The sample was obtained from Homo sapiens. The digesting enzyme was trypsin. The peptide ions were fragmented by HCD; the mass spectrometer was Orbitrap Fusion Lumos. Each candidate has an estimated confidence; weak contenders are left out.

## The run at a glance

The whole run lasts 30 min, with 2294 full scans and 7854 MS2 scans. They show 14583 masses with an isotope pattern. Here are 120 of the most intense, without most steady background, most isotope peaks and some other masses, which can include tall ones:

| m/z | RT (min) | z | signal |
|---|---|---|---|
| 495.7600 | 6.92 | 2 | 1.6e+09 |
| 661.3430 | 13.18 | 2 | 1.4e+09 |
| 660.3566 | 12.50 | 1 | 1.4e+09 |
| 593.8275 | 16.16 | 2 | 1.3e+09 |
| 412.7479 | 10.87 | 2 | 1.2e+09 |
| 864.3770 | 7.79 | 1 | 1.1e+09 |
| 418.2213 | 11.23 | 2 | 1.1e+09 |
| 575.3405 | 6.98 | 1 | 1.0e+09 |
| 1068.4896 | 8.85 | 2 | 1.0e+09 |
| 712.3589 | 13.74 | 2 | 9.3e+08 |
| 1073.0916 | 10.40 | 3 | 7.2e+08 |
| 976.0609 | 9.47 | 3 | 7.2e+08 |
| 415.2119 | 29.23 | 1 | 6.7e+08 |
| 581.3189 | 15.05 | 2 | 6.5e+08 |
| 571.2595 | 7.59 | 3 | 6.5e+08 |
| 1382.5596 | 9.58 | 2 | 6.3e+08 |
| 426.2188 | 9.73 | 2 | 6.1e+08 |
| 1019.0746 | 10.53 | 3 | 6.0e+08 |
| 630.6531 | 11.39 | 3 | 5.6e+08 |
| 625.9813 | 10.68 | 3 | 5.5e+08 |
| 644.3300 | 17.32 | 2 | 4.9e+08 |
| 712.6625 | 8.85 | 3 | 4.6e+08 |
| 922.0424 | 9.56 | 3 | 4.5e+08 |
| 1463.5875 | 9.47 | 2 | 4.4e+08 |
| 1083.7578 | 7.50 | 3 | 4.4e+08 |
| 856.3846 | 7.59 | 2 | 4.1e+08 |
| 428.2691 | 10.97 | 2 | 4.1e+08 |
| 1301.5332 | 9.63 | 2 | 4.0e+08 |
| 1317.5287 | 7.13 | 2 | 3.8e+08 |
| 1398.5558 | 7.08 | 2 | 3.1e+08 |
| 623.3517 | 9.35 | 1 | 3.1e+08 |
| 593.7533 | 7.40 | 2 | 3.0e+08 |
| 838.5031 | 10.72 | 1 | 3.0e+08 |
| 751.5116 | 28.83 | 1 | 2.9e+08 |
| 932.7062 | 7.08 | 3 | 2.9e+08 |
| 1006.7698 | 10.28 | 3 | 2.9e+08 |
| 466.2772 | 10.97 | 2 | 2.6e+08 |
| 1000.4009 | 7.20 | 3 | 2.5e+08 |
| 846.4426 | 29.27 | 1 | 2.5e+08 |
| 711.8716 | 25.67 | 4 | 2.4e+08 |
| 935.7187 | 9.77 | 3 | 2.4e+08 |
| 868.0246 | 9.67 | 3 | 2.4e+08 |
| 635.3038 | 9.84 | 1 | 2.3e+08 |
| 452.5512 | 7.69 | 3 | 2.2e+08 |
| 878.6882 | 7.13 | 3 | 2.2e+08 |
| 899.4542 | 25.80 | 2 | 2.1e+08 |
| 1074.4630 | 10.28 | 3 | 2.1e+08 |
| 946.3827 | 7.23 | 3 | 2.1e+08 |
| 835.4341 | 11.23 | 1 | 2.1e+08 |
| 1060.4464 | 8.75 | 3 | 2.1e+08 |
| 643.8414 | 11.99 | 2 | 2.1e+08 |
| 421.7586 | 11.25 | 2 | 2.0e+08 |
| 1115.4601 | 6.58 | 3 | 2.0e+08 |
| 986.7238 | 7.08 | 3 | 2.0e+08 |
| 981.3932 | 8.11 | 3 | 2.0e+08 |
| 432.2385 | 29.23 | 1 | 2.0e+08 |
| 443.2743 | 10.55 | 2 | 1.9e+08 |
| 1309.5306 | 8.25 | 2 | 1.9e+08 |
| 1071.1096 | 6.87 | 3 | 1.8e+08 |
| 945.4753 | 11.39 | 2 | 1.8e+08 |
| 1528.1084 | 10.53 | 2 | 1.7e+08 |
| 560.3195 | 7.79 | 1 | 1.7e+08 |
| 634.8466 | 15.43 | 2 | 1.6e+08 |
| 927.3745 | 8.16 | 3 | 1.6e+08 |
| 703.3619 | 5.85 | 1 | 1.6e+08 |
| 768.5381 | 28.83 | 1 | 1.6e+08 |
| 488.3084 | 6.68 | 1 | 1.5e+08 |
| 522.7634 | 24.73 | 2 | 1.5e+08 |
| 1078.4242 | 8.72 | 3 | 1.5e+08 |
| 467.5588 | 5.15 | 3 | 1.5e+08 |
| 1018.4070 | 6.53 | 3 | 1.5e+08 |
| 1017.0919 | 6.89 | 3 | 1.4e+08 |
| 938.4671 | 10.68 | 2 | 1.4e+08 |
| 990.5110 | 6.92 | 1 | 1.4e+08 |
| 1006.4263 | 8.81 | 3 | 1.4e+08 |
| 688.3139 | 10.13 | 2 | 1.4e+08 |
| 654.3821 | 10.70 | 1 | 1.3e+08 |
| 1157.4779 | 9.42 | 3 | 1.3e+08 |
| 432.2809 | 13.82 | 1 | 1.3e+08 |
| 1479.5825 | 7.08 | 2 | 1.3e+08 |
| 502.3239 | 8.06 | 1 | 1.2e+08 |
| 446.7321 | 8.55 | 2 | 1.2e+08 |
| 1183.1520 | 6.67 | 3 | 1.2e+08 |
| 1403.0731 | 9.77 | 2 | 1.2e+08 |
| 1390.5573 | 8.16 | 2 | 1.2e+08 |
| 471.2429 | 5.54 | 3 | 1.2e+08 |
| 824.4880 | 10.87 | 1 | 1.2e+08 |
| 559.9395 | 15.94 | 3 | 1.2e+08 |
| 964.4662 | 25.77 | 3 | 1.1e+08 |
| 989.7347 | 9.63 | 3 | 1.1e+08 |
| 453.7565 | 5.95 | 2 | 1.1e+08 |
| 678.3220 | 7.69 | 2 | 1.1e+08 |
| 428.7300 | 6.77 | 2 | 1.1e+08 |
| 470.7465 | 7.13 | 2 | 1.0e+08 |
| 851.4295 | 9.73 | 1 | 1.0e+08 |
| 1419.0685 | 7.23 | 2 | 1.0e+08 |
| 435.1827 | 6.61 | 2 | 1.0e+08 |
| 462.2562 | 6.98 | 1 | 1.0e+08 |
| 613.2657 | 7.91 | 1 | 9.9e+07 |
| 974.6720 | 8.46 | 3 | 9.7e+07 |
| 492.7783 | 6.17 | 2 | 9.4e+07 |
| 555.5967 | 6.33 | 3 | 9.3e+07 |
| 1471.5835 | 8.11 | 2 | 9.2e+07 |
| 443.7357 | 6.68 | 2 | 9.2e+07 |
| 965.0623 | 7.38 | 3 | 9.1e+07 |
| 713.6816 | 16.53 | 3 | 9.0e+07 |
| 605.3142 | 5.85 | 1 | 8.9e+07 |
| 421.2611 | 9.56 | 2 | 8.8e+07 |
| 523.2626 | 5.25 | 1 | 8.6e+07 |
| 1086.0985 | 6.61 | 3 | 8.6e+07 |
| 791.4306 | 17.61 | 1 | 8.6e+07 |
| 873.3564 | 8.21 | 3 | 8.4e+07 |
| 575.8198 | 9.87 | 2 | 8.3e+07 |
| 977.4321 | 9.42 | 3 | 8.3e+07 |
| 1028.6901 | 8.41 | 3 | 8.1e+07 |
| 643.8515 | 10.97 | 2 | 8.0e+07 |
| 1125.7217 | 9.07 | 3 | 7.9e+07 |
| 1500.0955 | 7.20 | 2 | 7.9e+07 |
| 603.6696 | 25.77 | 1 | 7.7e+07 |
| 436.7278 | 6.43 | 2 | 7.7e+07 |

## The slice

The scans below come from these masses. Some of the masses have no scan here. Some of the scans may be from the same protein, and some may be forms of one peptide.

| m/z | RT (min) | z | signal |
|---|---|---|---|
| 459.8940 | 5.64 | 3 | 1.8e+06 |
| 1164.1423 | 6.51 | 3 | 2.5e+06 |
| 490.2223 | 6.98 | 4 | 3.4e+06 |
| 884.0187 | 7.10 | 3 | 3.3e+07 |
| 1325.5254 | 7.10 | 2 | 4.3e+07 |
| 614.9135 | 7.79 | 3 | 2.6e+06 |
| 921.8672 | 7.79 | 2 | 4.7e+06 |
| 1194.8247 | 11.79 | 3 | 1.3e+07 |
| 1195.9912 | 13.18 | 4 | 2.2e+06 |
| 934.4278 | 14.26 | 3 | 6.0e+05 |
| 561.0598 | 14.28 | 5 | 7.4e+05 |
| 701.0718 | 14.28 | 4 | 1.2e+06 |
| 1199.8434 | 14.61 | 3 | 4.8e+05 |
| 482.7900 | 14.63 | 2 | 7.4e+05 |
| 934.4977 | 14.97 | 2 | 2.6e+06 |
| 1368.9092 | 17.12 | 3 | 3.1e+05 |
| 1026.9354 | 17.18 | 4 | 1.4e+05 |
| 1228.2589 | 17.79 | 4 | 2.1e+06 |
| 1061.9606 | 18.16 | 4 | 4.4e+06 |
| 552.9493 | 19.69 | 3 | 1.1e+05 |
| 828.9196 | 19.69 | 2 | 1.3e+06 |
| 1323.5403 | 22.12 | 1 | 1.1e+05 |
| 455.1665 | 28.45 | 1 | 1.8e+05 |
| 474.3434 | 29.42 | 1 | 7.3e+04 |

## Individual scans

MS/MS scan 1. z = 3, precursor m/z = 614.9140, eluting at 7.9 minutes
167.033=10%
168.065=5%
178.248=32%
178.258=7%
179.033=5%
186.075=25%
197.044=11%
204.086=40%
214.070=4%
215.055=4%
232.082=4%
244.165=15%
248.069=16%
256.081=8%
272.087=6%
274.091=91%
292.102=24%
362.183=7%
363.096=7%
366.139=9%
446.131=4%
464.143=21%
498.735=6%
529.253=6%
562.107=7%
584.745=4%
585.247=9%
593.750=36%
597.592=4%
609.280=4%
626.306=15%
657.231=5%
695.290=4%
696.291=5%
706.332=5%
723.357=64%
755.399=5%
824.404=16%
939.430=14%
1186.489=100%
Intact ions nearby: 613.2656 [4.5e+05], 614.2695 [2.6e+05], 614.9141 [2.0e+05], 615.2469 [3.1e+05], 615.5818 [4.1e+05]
Putative peptide: SC[Carbamidomethyl]DTPPPC[Carbamidomethyl]PR and O-linked sugar of composition HexNAc1Hex1NeuAc1 (+656.228 Da), position not fixed by the fragments 0.90
Protein: Immunoglobulin heavy constant gamma 3 (IGHG3, P01860)
Peak annotations: {"1186.489": "Y0", "274.091": "NeuAc-H2O", "723.357": "y6", "204.086": "HexNAc", "593.750": "Y0++", "186.075": "HexNAc-H2O", "292.102": "NeuAc", "464.143": "b4", "824.404": "y7", "248.069": "b2", "626.306": "y5", "939.430": "y8", "366.139": "HexHexNAc", "362.183": "y6++", "363.096": "b3", "529.253": "y4", "168.065": "HexNAc-2H2O", "657.231": "HexHexNAcNeuAc", "706.332": "y6-NH3", "695.290": "Y1++", "609.280": "y5-NH3", "446.131": "b4-H2O"}

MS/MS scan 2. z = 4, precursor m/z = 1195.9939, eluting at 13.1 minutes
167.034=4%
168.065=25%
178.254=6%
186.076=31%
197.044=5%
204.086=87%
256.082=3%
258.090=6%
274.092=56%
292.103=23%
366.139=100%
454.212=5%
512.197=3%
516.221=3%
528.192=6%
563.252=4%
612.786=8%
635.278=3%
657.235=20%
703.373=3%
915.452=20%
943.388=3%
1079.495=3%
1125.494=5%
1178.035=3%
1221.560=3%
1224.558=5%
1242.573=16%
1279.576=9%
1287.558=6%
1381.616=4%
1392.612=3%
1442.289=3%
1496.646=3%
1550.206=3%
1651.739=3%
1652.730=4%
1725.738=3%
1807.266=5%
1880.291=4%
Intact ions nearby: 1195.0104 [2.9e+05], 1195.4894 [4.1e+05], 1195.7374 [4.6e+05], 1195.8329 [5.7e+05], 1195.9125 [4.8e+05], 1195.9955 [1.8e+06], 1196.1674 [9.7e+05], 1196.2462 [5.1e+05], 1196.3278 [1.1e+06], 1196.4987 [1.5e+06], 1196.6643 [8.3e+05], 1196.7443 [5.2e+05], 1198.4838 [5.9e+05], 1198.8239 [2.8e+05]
Putative peptide: no reliable match

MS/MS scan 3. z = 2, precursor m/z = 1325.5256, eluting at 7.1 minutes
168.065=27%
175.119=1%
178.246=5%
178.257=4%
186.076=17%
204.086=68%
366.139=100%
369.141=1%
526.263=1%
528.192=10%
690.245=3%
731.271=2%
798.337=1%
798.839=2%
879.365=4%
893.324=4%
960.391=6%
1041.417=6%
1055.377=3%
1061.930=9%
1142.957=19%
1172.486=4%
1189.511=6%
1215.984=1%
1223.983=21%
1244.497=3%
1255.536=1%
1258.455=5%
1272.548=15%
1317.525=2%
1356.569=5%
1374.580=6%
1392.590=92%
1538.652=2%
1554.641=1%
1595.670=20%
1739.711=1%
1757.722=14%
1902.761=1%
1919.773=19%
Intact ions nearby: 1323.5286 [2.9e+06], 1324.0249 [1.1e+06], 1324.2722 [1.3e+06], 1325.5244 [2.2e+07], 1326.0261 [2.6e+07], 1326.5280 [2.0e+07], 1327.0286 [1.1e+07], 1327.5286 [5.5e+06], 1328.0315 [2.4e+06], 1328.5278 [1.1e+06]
Putative peptide: EEQYNSTYR with an N-glycan of about 1461 Da, composition not settled 0.90
Protein: Immunoglobulin gamma-1 heavy chain (P0DOX5) (or a close relative)
Peak annotations: {"366.139": "HexHexNAc", "1392.590": "Y1", "204.086": "HexNAc", "168.065": "HexNAc-2H2O", "1595.670": "Y2", "1919.773": "Y4", "186.076": "HexNAc-H2O", "1757.722": "Y3", "528.192": "Hex2HexNAc", "960.391": "Y4++", "1189.511": "Y0", "1041.417": "Y5++", "879.365": "Y3++", "798.839": "Y2++ isotope", "798.337": "Y2++", "526.263": "y4", "175.119": "y1", "369.141": "b3-H2O"}

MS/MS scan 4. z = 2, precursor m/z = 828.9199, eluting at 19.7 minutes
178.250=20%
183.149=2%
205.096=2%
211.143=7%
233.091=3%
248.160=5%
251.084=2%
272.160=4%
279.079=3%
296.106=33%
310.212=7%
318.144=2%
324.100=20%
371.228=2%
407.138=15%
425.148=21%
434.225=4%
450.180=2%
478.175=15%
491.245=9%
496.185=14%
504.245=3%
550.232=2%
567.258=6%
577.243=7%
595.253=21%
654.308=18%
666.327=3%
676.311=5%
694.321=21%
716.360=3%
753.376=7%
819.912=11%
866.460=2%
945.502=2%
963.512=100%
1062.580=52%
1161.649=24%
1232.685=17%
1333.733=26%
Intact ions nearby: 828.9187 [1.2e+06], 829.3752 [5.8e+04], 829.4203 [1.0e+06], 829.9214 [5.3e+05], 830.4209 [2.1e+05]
Putative peptide: C[Carbamidomethyl]YTAVVPLVYGGETK 0.99
Protein: Immunoglobulin J chain (JCHAIN, P01591)
Peak annotations: {"963.512": "y9", "1062.580": "y10", "296.106": "a2", "1333.733": "y13", "1161.649": "y11", "595.253": "b5", "425.148": "b3", "694.321": "b6", "324.100": "b2", "654.308": "y6", "1232.685": "y12", "407.138": "b3-H2O", "478.175": "b4-H2O", "496.185": "b4", "819.912": "precursor-H2O++", "491.245": "y5", "753.376": "y7", "310.212": "int(VPL)", "577.243": "b5-H2O", "211.143": "int(PL)", "567.258": "a5", "676.311": "b6-H2O", "248.160": "y2", "272.160": "int(TAV)", "434.225": "y4", "666.327": "a6", "183.149": "int(PL-CO)", "945.502": "y9-H2O", "866.460": "y8", "371.228": "int(TAVV)"}

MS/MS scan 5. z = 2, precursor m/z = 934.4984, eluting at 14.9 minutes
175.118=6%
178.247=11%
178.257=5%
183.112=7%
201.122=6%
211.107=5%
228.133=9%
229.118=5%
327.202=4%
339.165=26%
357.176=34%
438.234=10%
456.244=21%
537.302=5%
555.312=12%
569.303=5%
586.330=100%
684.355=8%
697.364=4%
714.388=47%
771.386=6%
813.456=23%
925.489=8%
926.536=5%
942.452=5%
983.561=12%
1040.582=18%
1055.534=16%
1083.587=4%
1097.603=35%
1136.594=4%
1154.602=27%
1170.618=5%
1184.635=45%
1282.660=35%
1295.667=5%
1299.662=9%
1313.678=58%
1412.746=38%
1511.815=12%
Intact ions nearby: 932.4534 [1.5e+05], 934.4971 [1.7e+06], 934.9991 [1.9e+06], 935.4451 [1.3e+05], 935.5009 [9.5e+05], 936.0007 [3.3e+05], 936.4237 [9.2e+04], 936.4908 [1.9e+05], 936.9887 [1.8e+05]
Putative peptide: no peptide assigned

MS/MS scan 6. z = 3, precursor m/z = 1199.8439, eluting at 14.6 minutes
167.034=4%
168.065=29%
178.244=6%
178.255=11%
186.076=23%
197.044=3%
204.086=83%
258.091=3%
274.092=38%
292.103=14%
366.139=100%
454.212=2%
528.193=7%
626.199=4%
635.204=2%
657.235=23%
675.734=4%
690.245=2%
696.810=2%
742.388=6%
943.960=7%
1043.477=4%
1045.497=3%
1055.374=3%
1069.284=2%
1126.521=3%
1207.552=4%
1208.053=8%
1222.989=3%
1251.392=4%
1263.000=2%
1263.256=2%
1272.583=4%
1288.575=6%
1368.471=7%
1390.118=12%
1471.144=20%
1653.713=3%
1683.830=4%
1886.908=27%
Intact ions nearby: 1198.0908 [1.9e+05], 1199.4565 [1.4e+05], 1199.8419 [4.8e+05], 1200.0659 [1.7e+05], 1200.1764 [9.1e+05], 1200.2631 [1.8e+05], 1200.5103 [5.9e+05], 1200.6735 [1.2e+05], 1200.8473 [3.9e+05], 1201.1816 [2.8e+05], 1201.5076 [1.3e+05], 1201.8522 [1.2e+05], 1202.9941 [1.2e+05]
Putative peptide: LAN[Glycan:HexNAc4Hex5NeuAc1]LTQGEDQYYLR 0.90
Protein: Clusterin (CLU, P10909)
Peak annotations: {"366.139": "HexHexNAc", "204.086": "HexNAc", "274.092": "NeuAc-H2O", "168.065": "HexNAc-2H2O", "1886.908": "Y1", "657.235": "HexHexNAcNeuAc", "186.076": "HexNAc-H2O", "292.103": "NeuAc", "1208.053": "Y4++ isotope", "528.193": "Hex2HexNAc", "943.960": "Y1++", "1288.575": "Y5++", "742.388": "y5", "1683.830": "Y0", "1207.552": "Y4++", "1272.583": "y10", "1043.477": "y8", "1126.521": "Y3++", "1045.497": "Y2++"}

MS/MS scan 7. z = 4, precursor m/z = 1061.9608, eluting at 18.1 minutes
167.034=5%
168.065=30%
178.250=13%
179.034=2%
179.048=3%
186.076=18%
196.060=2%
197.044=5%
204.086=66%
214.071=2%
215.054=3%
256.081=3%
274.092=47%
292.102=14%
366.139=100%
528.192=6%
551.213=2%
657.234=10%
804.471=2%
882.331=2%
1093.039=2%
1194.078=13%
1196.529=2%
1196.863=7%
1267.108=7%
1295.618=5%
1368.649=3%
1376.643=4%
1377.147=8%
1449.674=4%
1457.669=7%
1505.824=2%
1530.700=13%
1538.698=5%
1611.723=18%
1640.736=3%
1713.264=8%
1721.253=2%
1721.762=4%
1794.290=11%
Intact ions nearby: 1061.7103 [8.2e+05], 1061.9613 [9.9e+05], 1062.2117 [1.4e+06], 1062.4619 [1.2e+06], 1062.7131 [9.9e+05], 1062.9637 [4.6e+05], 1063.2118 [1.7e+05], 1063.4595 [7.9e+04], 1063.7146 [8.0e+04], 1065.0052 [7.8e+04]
Putative peptide: unassigned

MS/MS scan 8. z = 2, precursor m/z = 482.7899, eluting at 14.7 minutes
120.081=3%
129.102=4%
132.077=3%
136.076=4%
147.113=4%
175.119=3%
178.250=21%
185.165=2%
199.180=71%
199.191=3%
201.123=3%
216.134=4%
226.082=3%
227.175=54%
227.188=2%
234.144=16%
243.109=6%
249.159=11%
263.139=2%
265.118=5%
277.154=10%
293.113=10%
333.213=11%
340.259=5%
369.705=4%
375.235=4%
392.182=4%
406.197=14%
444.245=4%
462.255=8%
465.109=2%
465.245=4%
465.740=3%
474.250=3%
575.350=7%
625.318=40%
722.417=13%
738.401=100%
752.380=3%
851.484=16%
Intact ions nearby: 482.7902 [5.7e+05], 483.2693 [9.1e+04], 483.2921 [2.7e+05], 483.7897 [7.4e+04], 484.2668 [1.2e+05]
Putative peptide: unidentified

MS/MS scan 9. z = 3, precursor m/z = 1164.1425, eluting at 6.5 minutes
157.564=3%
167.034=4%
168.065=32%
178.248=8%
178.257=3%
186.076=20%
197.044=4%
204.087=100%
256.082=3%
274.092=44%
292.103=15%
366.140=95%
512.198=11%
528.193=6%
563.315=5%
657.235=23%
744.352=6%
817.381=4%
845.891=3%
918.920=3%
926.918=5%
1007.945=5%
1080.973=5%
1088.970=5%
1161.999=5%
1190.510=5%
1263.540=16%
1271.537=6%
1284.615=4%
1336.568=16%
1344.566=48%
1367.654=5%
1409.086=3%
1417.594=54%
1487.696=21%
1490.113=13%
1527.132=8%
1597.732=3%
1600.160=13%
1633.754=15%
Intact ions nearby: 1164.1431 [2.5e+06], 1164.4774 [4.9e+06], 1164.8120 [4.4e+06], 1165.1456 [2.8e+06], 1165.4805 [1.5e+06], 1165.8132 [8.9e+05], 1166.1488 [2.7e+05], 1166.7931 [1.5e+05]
Putative peptide: no peptide assigned

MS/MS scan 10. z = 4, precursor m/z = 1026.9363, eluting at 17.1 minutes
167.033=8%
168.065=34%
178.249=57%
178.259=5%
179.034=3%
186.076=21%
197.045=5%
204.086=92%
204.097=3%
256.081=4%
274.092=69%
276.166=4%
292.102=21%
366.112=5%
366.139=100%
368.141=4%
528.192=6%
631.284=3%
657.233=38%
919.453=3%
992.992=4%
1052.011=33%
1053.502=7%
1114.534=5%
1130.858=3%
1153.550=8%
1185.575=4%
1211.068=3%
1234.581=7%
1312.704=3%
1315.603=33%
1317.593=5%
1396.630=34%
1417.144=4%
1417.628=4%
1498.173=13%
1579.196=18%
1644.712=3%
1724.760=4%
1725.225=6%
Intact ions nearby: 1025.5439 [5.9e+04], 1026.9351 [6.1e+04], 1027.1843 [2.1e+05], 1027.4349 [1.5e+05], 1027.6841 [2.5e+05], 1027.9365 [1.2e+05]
Putative peptide: KVC[Carbamidomethyl]QDC[Carbamidomethyl]PLLAPLN[Glycan:HexNAc4Hex5NeuAc2]DTR 0.90
Protein: Alpha-2-HS-glycoprotein (AHSG, P02765)
Peak annotations: {"366.139": "HexHexNAc", "204.086": "HexNAc", "274.092": "NeuAc-H2O", "657.233": "HexHexNAcNeuAc", "1396.630": "Y5++", "168.065": "HexNAc-2H2O", "1052.011": "Y1++", "1315.603": "Y4++", "186.076": "HexNAc-H2O", "292.102": "NeuAc", "1153.550": "Y2++", "1234.581": "Y3++", "528.192": "Hex2HexNAc", "1114.534": "b9", "276.166": "y2", "1185.575": "b10", "631.284": "b5"}

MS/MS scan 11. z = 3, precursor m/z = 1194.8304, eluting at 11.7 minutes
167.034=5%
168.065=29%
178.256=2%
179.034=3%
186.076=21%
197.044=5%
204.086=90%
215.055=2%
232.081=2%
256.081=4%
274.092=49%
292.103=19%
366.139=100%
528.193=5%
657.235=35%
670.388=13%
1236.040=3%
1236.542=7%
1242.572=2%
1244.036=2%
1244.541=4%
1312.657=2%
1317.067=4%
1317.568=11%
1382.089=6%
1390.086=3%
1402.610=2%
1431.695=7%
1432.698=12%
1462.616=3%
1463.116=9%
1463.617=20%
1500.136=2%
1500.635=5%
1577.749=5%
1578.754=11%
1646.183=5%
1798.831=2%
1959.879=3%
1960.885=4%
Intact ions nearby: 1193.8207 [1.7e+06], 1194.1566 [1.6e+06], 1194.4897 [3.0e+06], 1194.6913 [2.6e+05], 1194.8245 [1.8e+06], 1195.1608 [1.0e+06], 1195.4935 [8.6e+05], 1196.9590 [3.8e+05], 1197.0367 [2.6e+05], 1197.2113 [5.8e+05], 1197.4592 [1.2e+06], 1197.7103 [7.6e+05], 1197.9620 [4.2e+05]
Putative peptide: unassigned

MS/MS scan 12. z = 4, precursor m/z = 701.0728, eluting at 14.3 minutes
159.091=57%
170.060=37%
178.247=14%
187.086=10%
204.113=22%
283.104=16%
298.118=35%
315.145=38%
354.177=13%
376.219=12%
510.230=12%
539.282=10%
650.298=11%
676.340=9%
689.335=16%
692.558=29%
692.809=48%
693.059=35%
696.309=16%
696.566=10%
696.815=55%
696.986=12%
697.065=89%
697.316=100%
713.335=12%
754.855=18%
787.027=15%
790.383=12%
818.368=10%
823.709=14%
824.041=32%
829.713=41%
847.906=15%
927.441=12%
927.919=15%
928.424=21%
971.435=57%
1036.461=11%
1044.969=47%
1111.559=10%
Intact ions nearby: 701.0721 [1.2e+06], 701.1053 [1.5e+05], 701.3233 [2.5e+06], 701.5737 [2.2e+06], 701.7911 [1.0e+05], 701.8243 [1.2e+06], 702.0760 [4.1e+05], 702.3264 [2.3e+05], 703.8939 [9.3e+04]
Putative peptide: WQQGNVFSC[Carbamidomethyl]SVMHEALHNHYTQK 0.99
Protein: Immunoglobulin gamma-1 heavy chain (P0DOX5) (or a close relative)
Peak annotations: {"697.316": "precursor-NH3++++ 2nd isotope", "697.065": "precursor-NH3++++ isotope", "159.091": "imm(W)", "971.435": "y16++", "696.815": "precursor-NH3++++", "1044.969": "y17++", "829.713": "y21+++", "315.145": "b2", "298.118": "b2-NH3", "928.424": "y15++ isotope", "754.855": "y12++", "689.335": "y11++", "696.309": "b6-NH3", "927.919": "y15++", "787.027": "y20+++", "847.906": "y14++", "696.986": "y17+++", "713.335": "b6", "376.219": "y3", "927.441": "y7", "790.383": "y6", "1036.461": "y17-NH3++", "696.566": "precursor-H2O++++", "539.282": "y4", "1111.559": "y9", "676.340": "y5"}

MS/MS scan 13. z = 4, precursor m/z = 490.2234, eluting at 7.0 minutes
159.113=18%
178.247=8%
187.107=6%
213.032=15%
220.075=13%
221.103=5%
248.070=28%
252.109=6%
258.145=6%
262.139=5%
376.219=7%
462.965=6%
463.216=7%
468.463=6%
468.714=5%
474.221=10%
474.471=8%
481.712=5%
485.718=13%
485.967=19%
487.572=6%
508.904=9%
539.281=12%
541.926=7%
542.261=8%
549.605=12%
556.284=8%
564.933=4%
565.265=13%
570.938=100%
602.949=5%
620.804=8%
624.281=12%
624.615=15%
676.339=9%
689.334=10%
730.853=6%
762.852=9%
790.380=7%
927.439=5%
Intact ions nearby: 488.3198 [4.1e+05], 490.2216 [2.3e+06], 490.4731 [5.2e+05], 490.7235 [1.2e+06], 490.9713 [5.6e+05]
Relative to scan 12, this peptide measures about 843.40 Da lighter. Recurring here: that scan's y3, y4, y5, y6, y7 and y11++.
Putative peptide: SC[Carbamidomethyl]SVM[Oxidation]HEALHNHYTQK 0.98
Protein: Immunoglobulin gamma-1 heavy chain (P0DOX5) (or a close relative)
Peak annotations: {"570.938": "y14+++", "248.070": "b2", "485.967": "precursor-NH3++++", "159.113": "int(SV-CO)", "624.615": "y15+++ isotope", "485.718": "precursor-H2O++++", "220.075": "a2", "624.281": "y15+++", "539.281": "y4", "474.221": "precursor-CH4SO++++", "689.334": "y11++", "508.904": "y12+++", "676.339": "y5", "762.852": "y12++", "474.471": "precursor-CH4SO++++ isotope", "542.261": "y13+++ isotope", "620.804": "y10++", "556.284": "y9++", "376.219": "y3", "790.380": "y6", "541.926": "y13+++", "730.853": "y12-CH4SO++", "187.107": "int(SV)", "252.109": "int(HN)", "258.145": "y2-NH3", "468.463": "y15++++", "927.439": "y7", "468.714": "y15++++ isotope"}

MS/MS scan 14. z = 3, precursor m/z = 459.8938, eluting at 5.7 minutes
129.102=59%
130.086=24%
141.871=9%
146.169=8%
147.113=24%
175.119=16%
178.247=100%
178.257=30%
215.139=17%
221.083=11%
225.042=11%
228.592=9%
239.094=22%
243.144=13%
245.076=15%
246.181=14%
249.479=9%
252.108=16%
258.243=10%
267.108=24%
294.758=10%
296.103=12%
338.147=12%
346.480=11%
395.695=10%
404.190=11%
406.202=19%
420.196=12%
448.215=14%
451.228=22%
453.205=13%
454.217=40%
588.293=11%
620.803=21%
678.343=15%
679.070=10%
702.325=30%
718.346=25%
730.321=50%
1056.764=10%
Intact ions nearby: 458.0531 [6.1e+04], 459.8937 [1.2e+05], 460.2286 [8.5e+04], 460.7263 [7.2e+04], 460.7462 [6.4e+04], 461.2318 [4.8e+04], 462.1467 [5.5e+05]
Putative peptide: HEALHNHYTQK 0.99
Protein: Immunoglobulin gamma-1 heavy chain (P0DOX5) (or a close relative)
Peak annotations: {"129.102": "y1-H2O", "454.217": "precursor-NH3+++", "702.325": "b6", "267.108": "b2", "147.113": "y1", "130.086": "y1-NH3", "451.228": "b4", "620.803": "y10++", "420.196": "b7++", "338.147": "b3", "588.293": "b5", "395.695": "y6++"}

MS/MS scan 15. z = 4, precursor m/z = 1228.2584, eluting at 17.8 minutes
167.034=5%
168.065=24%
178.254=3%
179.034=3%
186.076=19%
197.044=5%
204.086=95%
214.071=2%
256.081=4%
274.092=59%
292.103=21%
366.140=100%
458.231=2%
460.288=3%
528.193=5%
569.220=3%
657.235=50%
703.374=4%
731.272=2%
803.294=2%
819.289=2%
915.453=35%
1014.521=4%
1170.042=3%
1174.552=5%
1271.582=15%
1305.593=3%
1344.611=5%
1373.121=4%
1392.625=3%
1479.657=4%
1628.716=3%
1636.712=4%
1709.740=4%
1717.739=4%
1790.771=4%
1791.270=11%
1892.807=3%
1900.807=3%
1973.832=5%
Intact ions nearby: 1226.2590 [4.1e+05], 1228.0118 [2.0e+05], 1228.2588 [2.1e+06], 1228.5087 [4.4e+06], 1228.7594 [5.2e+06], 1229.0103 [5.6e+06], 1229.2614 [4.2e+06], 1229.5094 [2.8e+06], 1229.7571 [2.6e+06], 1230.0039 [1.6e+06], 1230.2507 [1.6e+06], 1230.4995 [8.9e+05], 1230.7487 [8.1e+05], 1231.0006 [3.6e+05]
Putative peptide: GLTFQQNASSMC[Carbamidomethyl]VPDQDTAIR, glycosylated (about 2571 Da of glycan, composition uncertain) 0.90
Protein: Immunoglobulin heavy constant mu (IGHM, P01871) (or a close relative)
Peak annotations: {"366.140": "HexHexNAc", "204.086": "HexNAc", "274.092": "NeuAc-H2O", "657.235": "HexHexNAcNeuAc", "915.453": "y8", "168.065": "HexNAc-2H2O", "292.103": "NeuAc", "186.076": "HexNAc-H2O", "1271.582": "Y1++", "1174.552": "y10", "528.193": "Hex2HexNAc", "1344.611": "Y1+Fuc++", "1636.712": "b15", "1373.121": "Y2++", "703.374": "y6", "1014.521": "y9", "1479.657": "y13", "1170.042": "Y0++", "460.288": "y4", "1392.625": "y12", "1305.593": "y11", "458.231": "y8++"}

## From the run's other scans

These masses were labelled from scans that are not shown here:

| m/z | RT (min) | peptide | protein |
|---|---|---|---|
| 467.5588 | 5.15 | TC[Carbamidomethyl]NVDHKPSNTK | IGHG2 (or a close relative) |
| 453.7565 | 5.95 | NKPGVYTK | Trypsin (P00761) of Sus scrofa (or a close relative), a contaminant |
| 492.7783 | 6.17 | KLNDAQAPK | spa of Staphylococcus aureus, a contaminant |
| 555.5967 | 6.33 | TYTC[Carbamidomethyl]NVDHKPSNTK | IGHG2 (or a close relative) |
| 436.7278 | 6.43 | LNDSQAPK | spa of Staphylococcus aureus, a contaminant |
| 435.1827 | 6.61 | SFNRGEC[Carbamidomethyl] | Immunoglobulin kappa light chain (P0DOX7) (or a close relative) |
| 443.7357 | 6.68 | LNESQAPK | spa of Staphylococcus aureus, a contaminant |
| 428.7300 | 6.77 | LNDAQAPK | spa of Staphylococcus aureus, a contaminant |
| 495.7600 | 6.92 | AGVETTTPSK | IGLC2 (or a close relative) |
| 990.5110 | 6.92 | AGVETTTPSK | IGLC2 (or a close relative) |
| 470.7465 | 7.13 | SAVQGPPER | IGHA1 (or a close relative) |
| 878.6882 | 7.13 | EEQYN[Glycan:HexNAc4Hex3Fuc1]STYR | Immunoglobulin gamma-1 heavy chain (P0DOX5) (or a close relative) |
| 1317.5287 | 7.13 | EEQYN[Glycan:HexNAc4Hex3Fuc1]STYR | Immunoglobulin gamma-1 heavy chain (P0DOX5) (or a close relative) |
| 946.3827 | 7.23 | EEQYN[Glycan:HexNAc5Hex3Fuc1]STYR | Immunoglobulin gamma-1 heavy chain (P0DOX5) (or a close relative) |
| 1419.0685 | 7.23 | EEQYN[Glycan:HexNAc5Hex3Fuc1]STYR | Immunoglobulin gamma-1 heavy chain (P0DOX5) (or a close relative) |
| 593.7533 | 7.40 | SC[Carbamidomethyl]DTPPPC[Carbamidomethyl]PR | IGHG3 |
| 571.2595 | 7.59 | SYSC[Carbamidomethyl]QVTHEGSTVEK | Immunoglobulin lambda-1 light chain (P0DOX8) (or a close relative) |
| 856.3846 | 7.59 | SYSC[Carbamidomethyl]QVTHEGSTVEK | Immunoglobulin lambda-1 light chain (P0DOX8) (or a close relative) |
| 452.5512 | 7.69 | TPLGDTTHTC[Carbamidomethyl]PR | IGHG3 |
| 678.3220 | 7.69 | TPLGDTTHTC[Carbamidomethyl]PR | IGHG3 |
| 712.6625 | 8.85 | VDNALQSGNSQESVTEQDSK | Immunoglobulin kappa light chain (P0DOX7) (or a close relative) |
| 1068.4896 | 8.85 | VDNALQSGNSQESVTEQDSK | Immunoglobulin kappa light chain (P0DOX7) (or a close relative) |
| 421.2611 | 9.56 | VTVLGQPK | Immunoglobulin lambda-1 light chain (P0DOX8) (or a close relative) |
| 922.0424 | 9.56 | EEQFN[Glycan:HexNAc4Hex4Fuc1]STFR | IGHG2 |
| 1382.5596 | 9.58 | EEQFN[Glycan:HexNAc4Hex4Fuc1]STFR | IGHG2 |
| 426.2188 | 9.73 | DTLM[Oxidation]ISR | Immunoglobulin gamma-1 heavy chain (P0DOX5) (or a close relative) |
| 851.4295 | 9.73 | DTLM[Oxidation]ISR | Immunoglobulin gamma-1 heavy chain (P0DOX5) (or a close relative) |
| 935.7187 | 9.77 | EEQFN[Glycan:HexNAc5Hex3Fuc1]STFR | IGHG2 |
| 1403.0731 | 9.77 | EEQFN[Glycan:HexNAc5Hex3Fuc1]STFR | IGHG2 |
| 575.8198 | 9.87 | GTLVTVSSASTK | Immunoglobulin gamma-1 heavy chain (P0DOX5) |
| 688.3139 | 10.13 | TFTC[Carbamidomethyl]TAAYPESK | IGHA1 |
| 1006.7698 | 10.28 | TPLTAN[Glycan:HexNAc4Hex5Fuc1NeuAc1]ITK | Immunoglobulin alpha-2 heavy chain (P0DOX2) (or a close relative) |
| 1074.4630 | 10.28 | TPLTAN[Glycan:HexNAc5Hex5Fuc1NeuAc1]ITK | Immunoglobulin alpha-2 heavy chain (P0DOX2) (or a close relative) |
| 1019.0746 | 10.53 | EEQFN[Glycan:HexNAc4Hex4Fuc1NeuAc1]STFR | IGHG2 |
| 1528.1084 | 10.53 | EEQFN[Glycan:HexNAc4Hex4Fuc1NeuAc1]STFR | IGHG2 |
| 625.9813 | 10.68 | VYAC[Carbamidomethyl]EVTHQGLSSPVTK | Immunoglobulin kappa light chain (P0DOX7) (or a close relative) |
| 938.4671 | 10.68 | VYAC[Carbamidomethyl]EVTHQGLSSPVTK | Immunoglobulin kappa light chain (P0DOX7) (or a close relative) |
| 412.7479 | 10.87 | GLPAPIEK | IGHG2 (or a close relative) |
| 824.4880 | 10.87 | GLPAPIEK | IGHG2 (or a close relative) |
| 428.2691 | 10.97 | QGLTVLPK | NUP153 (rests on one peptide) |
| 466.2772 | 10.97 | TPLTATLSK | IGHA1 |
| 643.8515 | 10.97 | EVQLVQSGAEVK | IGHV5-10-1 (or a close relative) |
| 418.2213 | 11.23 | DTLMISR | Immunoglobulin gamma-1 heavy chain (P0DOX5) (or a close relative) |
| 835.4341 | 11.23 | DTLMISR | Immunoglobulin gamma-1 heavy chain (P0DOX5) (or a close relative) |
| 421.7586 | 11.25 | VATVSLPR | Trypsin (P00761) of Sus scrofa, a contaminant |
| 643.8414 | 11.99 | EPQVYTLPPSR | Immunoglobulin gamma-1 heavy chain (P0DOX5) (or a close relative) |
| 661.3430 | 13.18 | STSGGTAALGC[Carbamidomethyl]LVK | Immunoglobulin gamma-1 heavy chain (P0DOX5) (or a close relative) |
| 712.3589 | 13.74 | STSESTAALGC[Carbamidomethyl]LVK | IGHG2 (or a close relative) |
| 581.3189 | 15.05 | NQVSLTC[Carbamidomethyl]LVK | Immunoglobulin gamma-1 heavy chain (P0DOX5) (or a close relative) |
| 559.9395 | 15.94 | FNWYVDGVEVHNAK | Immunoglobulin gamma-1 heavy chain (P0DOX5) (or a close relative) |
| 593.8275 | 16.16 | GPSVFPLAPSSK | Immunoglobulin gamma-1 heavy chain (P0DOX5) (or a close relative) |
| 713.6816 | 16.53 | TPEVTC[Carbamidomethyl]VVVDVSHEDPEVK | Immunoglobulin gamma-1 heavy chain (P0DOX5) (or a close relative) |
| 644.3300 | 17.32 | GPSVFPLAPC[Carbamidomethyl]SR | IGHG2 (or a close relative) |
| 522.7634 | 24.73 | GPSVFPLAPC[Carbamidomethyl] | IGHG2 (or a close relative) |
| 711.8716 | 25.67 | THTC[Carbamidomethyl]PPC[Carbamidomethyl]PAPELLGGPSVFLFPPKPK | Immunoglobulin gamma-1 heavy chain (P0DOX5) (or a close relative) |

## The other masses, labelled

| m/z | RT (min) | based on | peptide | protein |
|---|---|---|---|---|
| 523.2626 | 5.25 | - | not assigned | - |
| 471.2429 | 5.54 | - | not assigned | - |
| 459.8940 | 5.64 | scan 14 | HEALHNHYTQK | Immunoglobulin gamma-1 heavy chain (P0DOX5) (or a close relative) |
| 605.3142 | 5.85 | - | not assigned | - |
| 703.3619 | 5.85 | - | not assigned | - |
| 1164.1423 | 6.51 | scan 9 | not assigned | - |
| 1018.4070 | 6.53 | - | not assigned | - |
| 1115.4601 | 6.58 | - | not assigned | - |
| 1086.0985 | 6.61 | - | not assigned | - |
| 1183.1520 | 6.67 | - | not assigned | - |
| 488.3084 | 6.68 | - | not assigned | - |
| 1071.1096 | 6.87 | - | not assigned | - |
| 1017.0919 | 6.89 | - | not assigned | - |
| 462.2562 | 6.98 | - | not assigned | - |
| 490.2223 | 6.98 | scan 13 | SC[Carbamidomethyl]SVM[Oxidation]HEALHNHYTQK | Immunoglobulin gamma-1 heavy chain (P0DOX5) (or a close relative) |
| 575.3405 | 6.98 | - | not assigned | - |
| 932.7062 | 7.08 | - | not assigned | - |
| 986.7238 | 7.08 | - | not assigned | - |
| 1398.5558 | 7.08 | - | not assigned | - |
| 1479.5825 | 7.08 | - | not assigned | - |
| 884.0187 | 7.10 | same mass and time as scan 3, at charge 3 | EEQYNSTYR plus an N-glycan near 1461 Da; its composition is open | Immunoglobulin gamma-1 heavy chain (P0DOX5) (or a close relative) |
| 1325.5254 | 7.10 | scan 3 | EEQYNSTYR plus an N-glycan near 1461 Da; its composition is open | Immunoglobulin gamma-1 heavy chain (P0DOX5) (or a close relative) |
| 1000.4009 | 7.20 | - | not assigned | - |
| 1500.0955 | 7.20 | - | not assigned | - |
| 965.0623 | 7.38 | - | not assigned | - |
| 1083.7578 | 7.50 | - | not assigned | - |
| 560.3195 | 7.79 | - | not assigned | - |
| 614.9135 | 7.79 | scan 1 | SC[Carbamidomethyl]DTPPPC[Carbamidomethyl]PR with O-linked sugar of composition HexNAc1Hex1NeuAc1 (+656.228 Da); the site is not settled | IGHG3 |
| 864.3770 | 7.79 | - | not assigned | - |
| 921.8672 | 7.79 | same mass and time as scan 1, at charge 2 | SC[Carbamidomethyl]DTPPPC[Carbamidomethyl]PR + O-linked sugar of composition HexNAc1Hex1NeuAc1 (+656.228 Da) (site open) | IGHG3 |
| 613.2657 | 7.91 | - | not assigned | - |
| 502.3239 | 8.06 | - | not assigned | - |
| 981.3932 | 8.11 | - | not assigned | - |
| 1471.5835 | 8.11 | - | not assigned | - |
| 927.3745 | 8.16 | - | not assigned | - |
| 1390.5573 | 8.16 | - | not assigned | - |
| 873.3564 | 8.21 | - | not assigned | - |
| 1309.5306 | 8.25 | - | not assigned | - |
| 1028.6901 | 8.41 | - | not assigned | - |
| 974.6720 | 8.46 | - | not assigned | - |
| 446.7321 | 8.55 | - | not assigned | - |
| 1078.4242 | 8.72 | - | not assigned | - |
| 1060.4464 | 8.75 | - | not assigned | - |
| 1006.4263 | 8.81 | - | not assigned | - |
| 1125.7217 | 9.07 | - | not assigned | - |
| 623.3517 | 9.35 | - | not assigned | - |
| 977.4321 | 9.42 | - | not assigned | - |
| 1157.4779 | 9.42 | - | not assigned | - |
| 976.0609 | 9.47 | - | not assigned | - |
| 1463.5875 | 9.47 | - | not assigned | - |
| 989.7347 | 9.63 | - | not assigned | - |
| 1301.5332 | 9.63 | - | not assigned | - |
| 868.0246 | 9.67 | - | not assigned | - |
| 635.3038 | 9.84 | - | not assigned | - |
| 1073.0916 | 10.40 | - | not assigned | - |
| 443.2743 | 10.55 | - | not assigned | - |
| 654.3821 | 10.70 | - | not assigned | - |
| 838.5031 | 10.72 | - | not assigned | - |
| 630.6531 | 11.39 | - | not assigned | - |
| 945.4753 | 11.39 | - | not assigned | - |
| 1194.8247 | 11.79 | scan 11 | not assigned | - |
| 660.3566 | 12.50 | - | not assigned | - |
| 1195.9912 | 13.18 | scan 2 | not assigned | - |
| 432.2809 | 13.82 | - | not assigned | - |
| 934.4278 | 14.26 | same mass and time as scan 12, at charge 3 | WQQGNVFSC[Carbamidomethyl]SVMHEALHNHYTQK | Immunoglobulin gamma-1 heavy chain (P0DOX5) (or a close relative) |
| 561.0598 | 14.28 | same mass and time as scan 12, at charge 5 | WQQGNVFSC[Carbamidomethyl]SVMHEALHNHYTQK | Immunoglobulin gamma-1 heavy chain (P0DOX5) (or a close relative) |
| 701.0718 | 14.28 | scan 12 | WQQGNVFSC[Carbamidomethyl]SVMHEALHNHYTQK | Immunoglobulin gamma-1 heavy chain (P0DOX5) (or a close relative) |
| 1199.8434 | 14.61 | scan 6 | LAN[Glycan:HexNAc4Hex5NeuAc1]LTQGEDQYYLR | CLU |
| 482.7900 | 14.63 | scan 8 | not assigned | - |
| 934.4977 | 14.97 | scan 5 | not assigned | - |
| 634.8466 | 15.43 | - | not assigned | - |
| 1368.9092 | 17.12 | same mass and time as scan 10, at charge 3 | KVC[Carbamidomethyl]QDC[Carbamidomethyl]PLLAPLN[Glycan:HexNAc4Hex5NeuAc2]DTR | AHSG |
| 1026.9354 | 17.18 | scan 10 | KVC[Carbamidomethyl]QDC[Carbamidomethyl]PLLAPLN[Glycan:HexNAc4Hex5NeuAc2]DTR | AHSG |
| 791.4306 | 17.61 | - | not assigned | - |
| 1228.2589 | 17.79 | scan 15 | GLTFQQNASSMC[Carbamidomethyl]VPDQDTAIR, glycosylated (about 2571 Da of glycan, composition uncertain) | IGHM (or a close relative) |
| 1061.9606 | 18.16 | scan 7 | not assigned | - |
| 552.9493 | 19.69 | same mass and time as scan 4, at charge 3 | C[Carbamidomethyl]YTAVVPLVYGGETK | JCHAIN |
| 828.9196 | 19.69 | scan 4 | C[Carbamidomethyl]YTAVVPLVYGGETK | JCHAIN |
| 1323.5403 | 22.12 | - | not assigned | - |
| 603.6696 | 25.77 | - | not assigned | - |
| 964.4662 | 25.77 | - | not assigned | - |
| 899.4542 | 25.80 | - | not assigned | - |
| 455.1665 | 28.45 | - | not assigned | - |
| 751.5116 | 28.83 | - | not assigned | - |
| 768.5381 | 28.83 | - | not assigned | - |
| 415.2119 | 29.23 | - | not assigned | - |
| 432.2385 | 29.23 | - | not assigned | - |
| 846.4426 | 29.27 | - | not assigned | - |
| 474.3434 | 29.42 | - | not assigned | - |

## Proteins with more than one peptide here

- Scans 3, 12, 13 and 14: 4 peptides of Immunoglobulin gamma-1 heavy chain (P0DOX5). These scans cover residues 295-303 and 419-441 of its 449 residues. Each could also come from a close relative.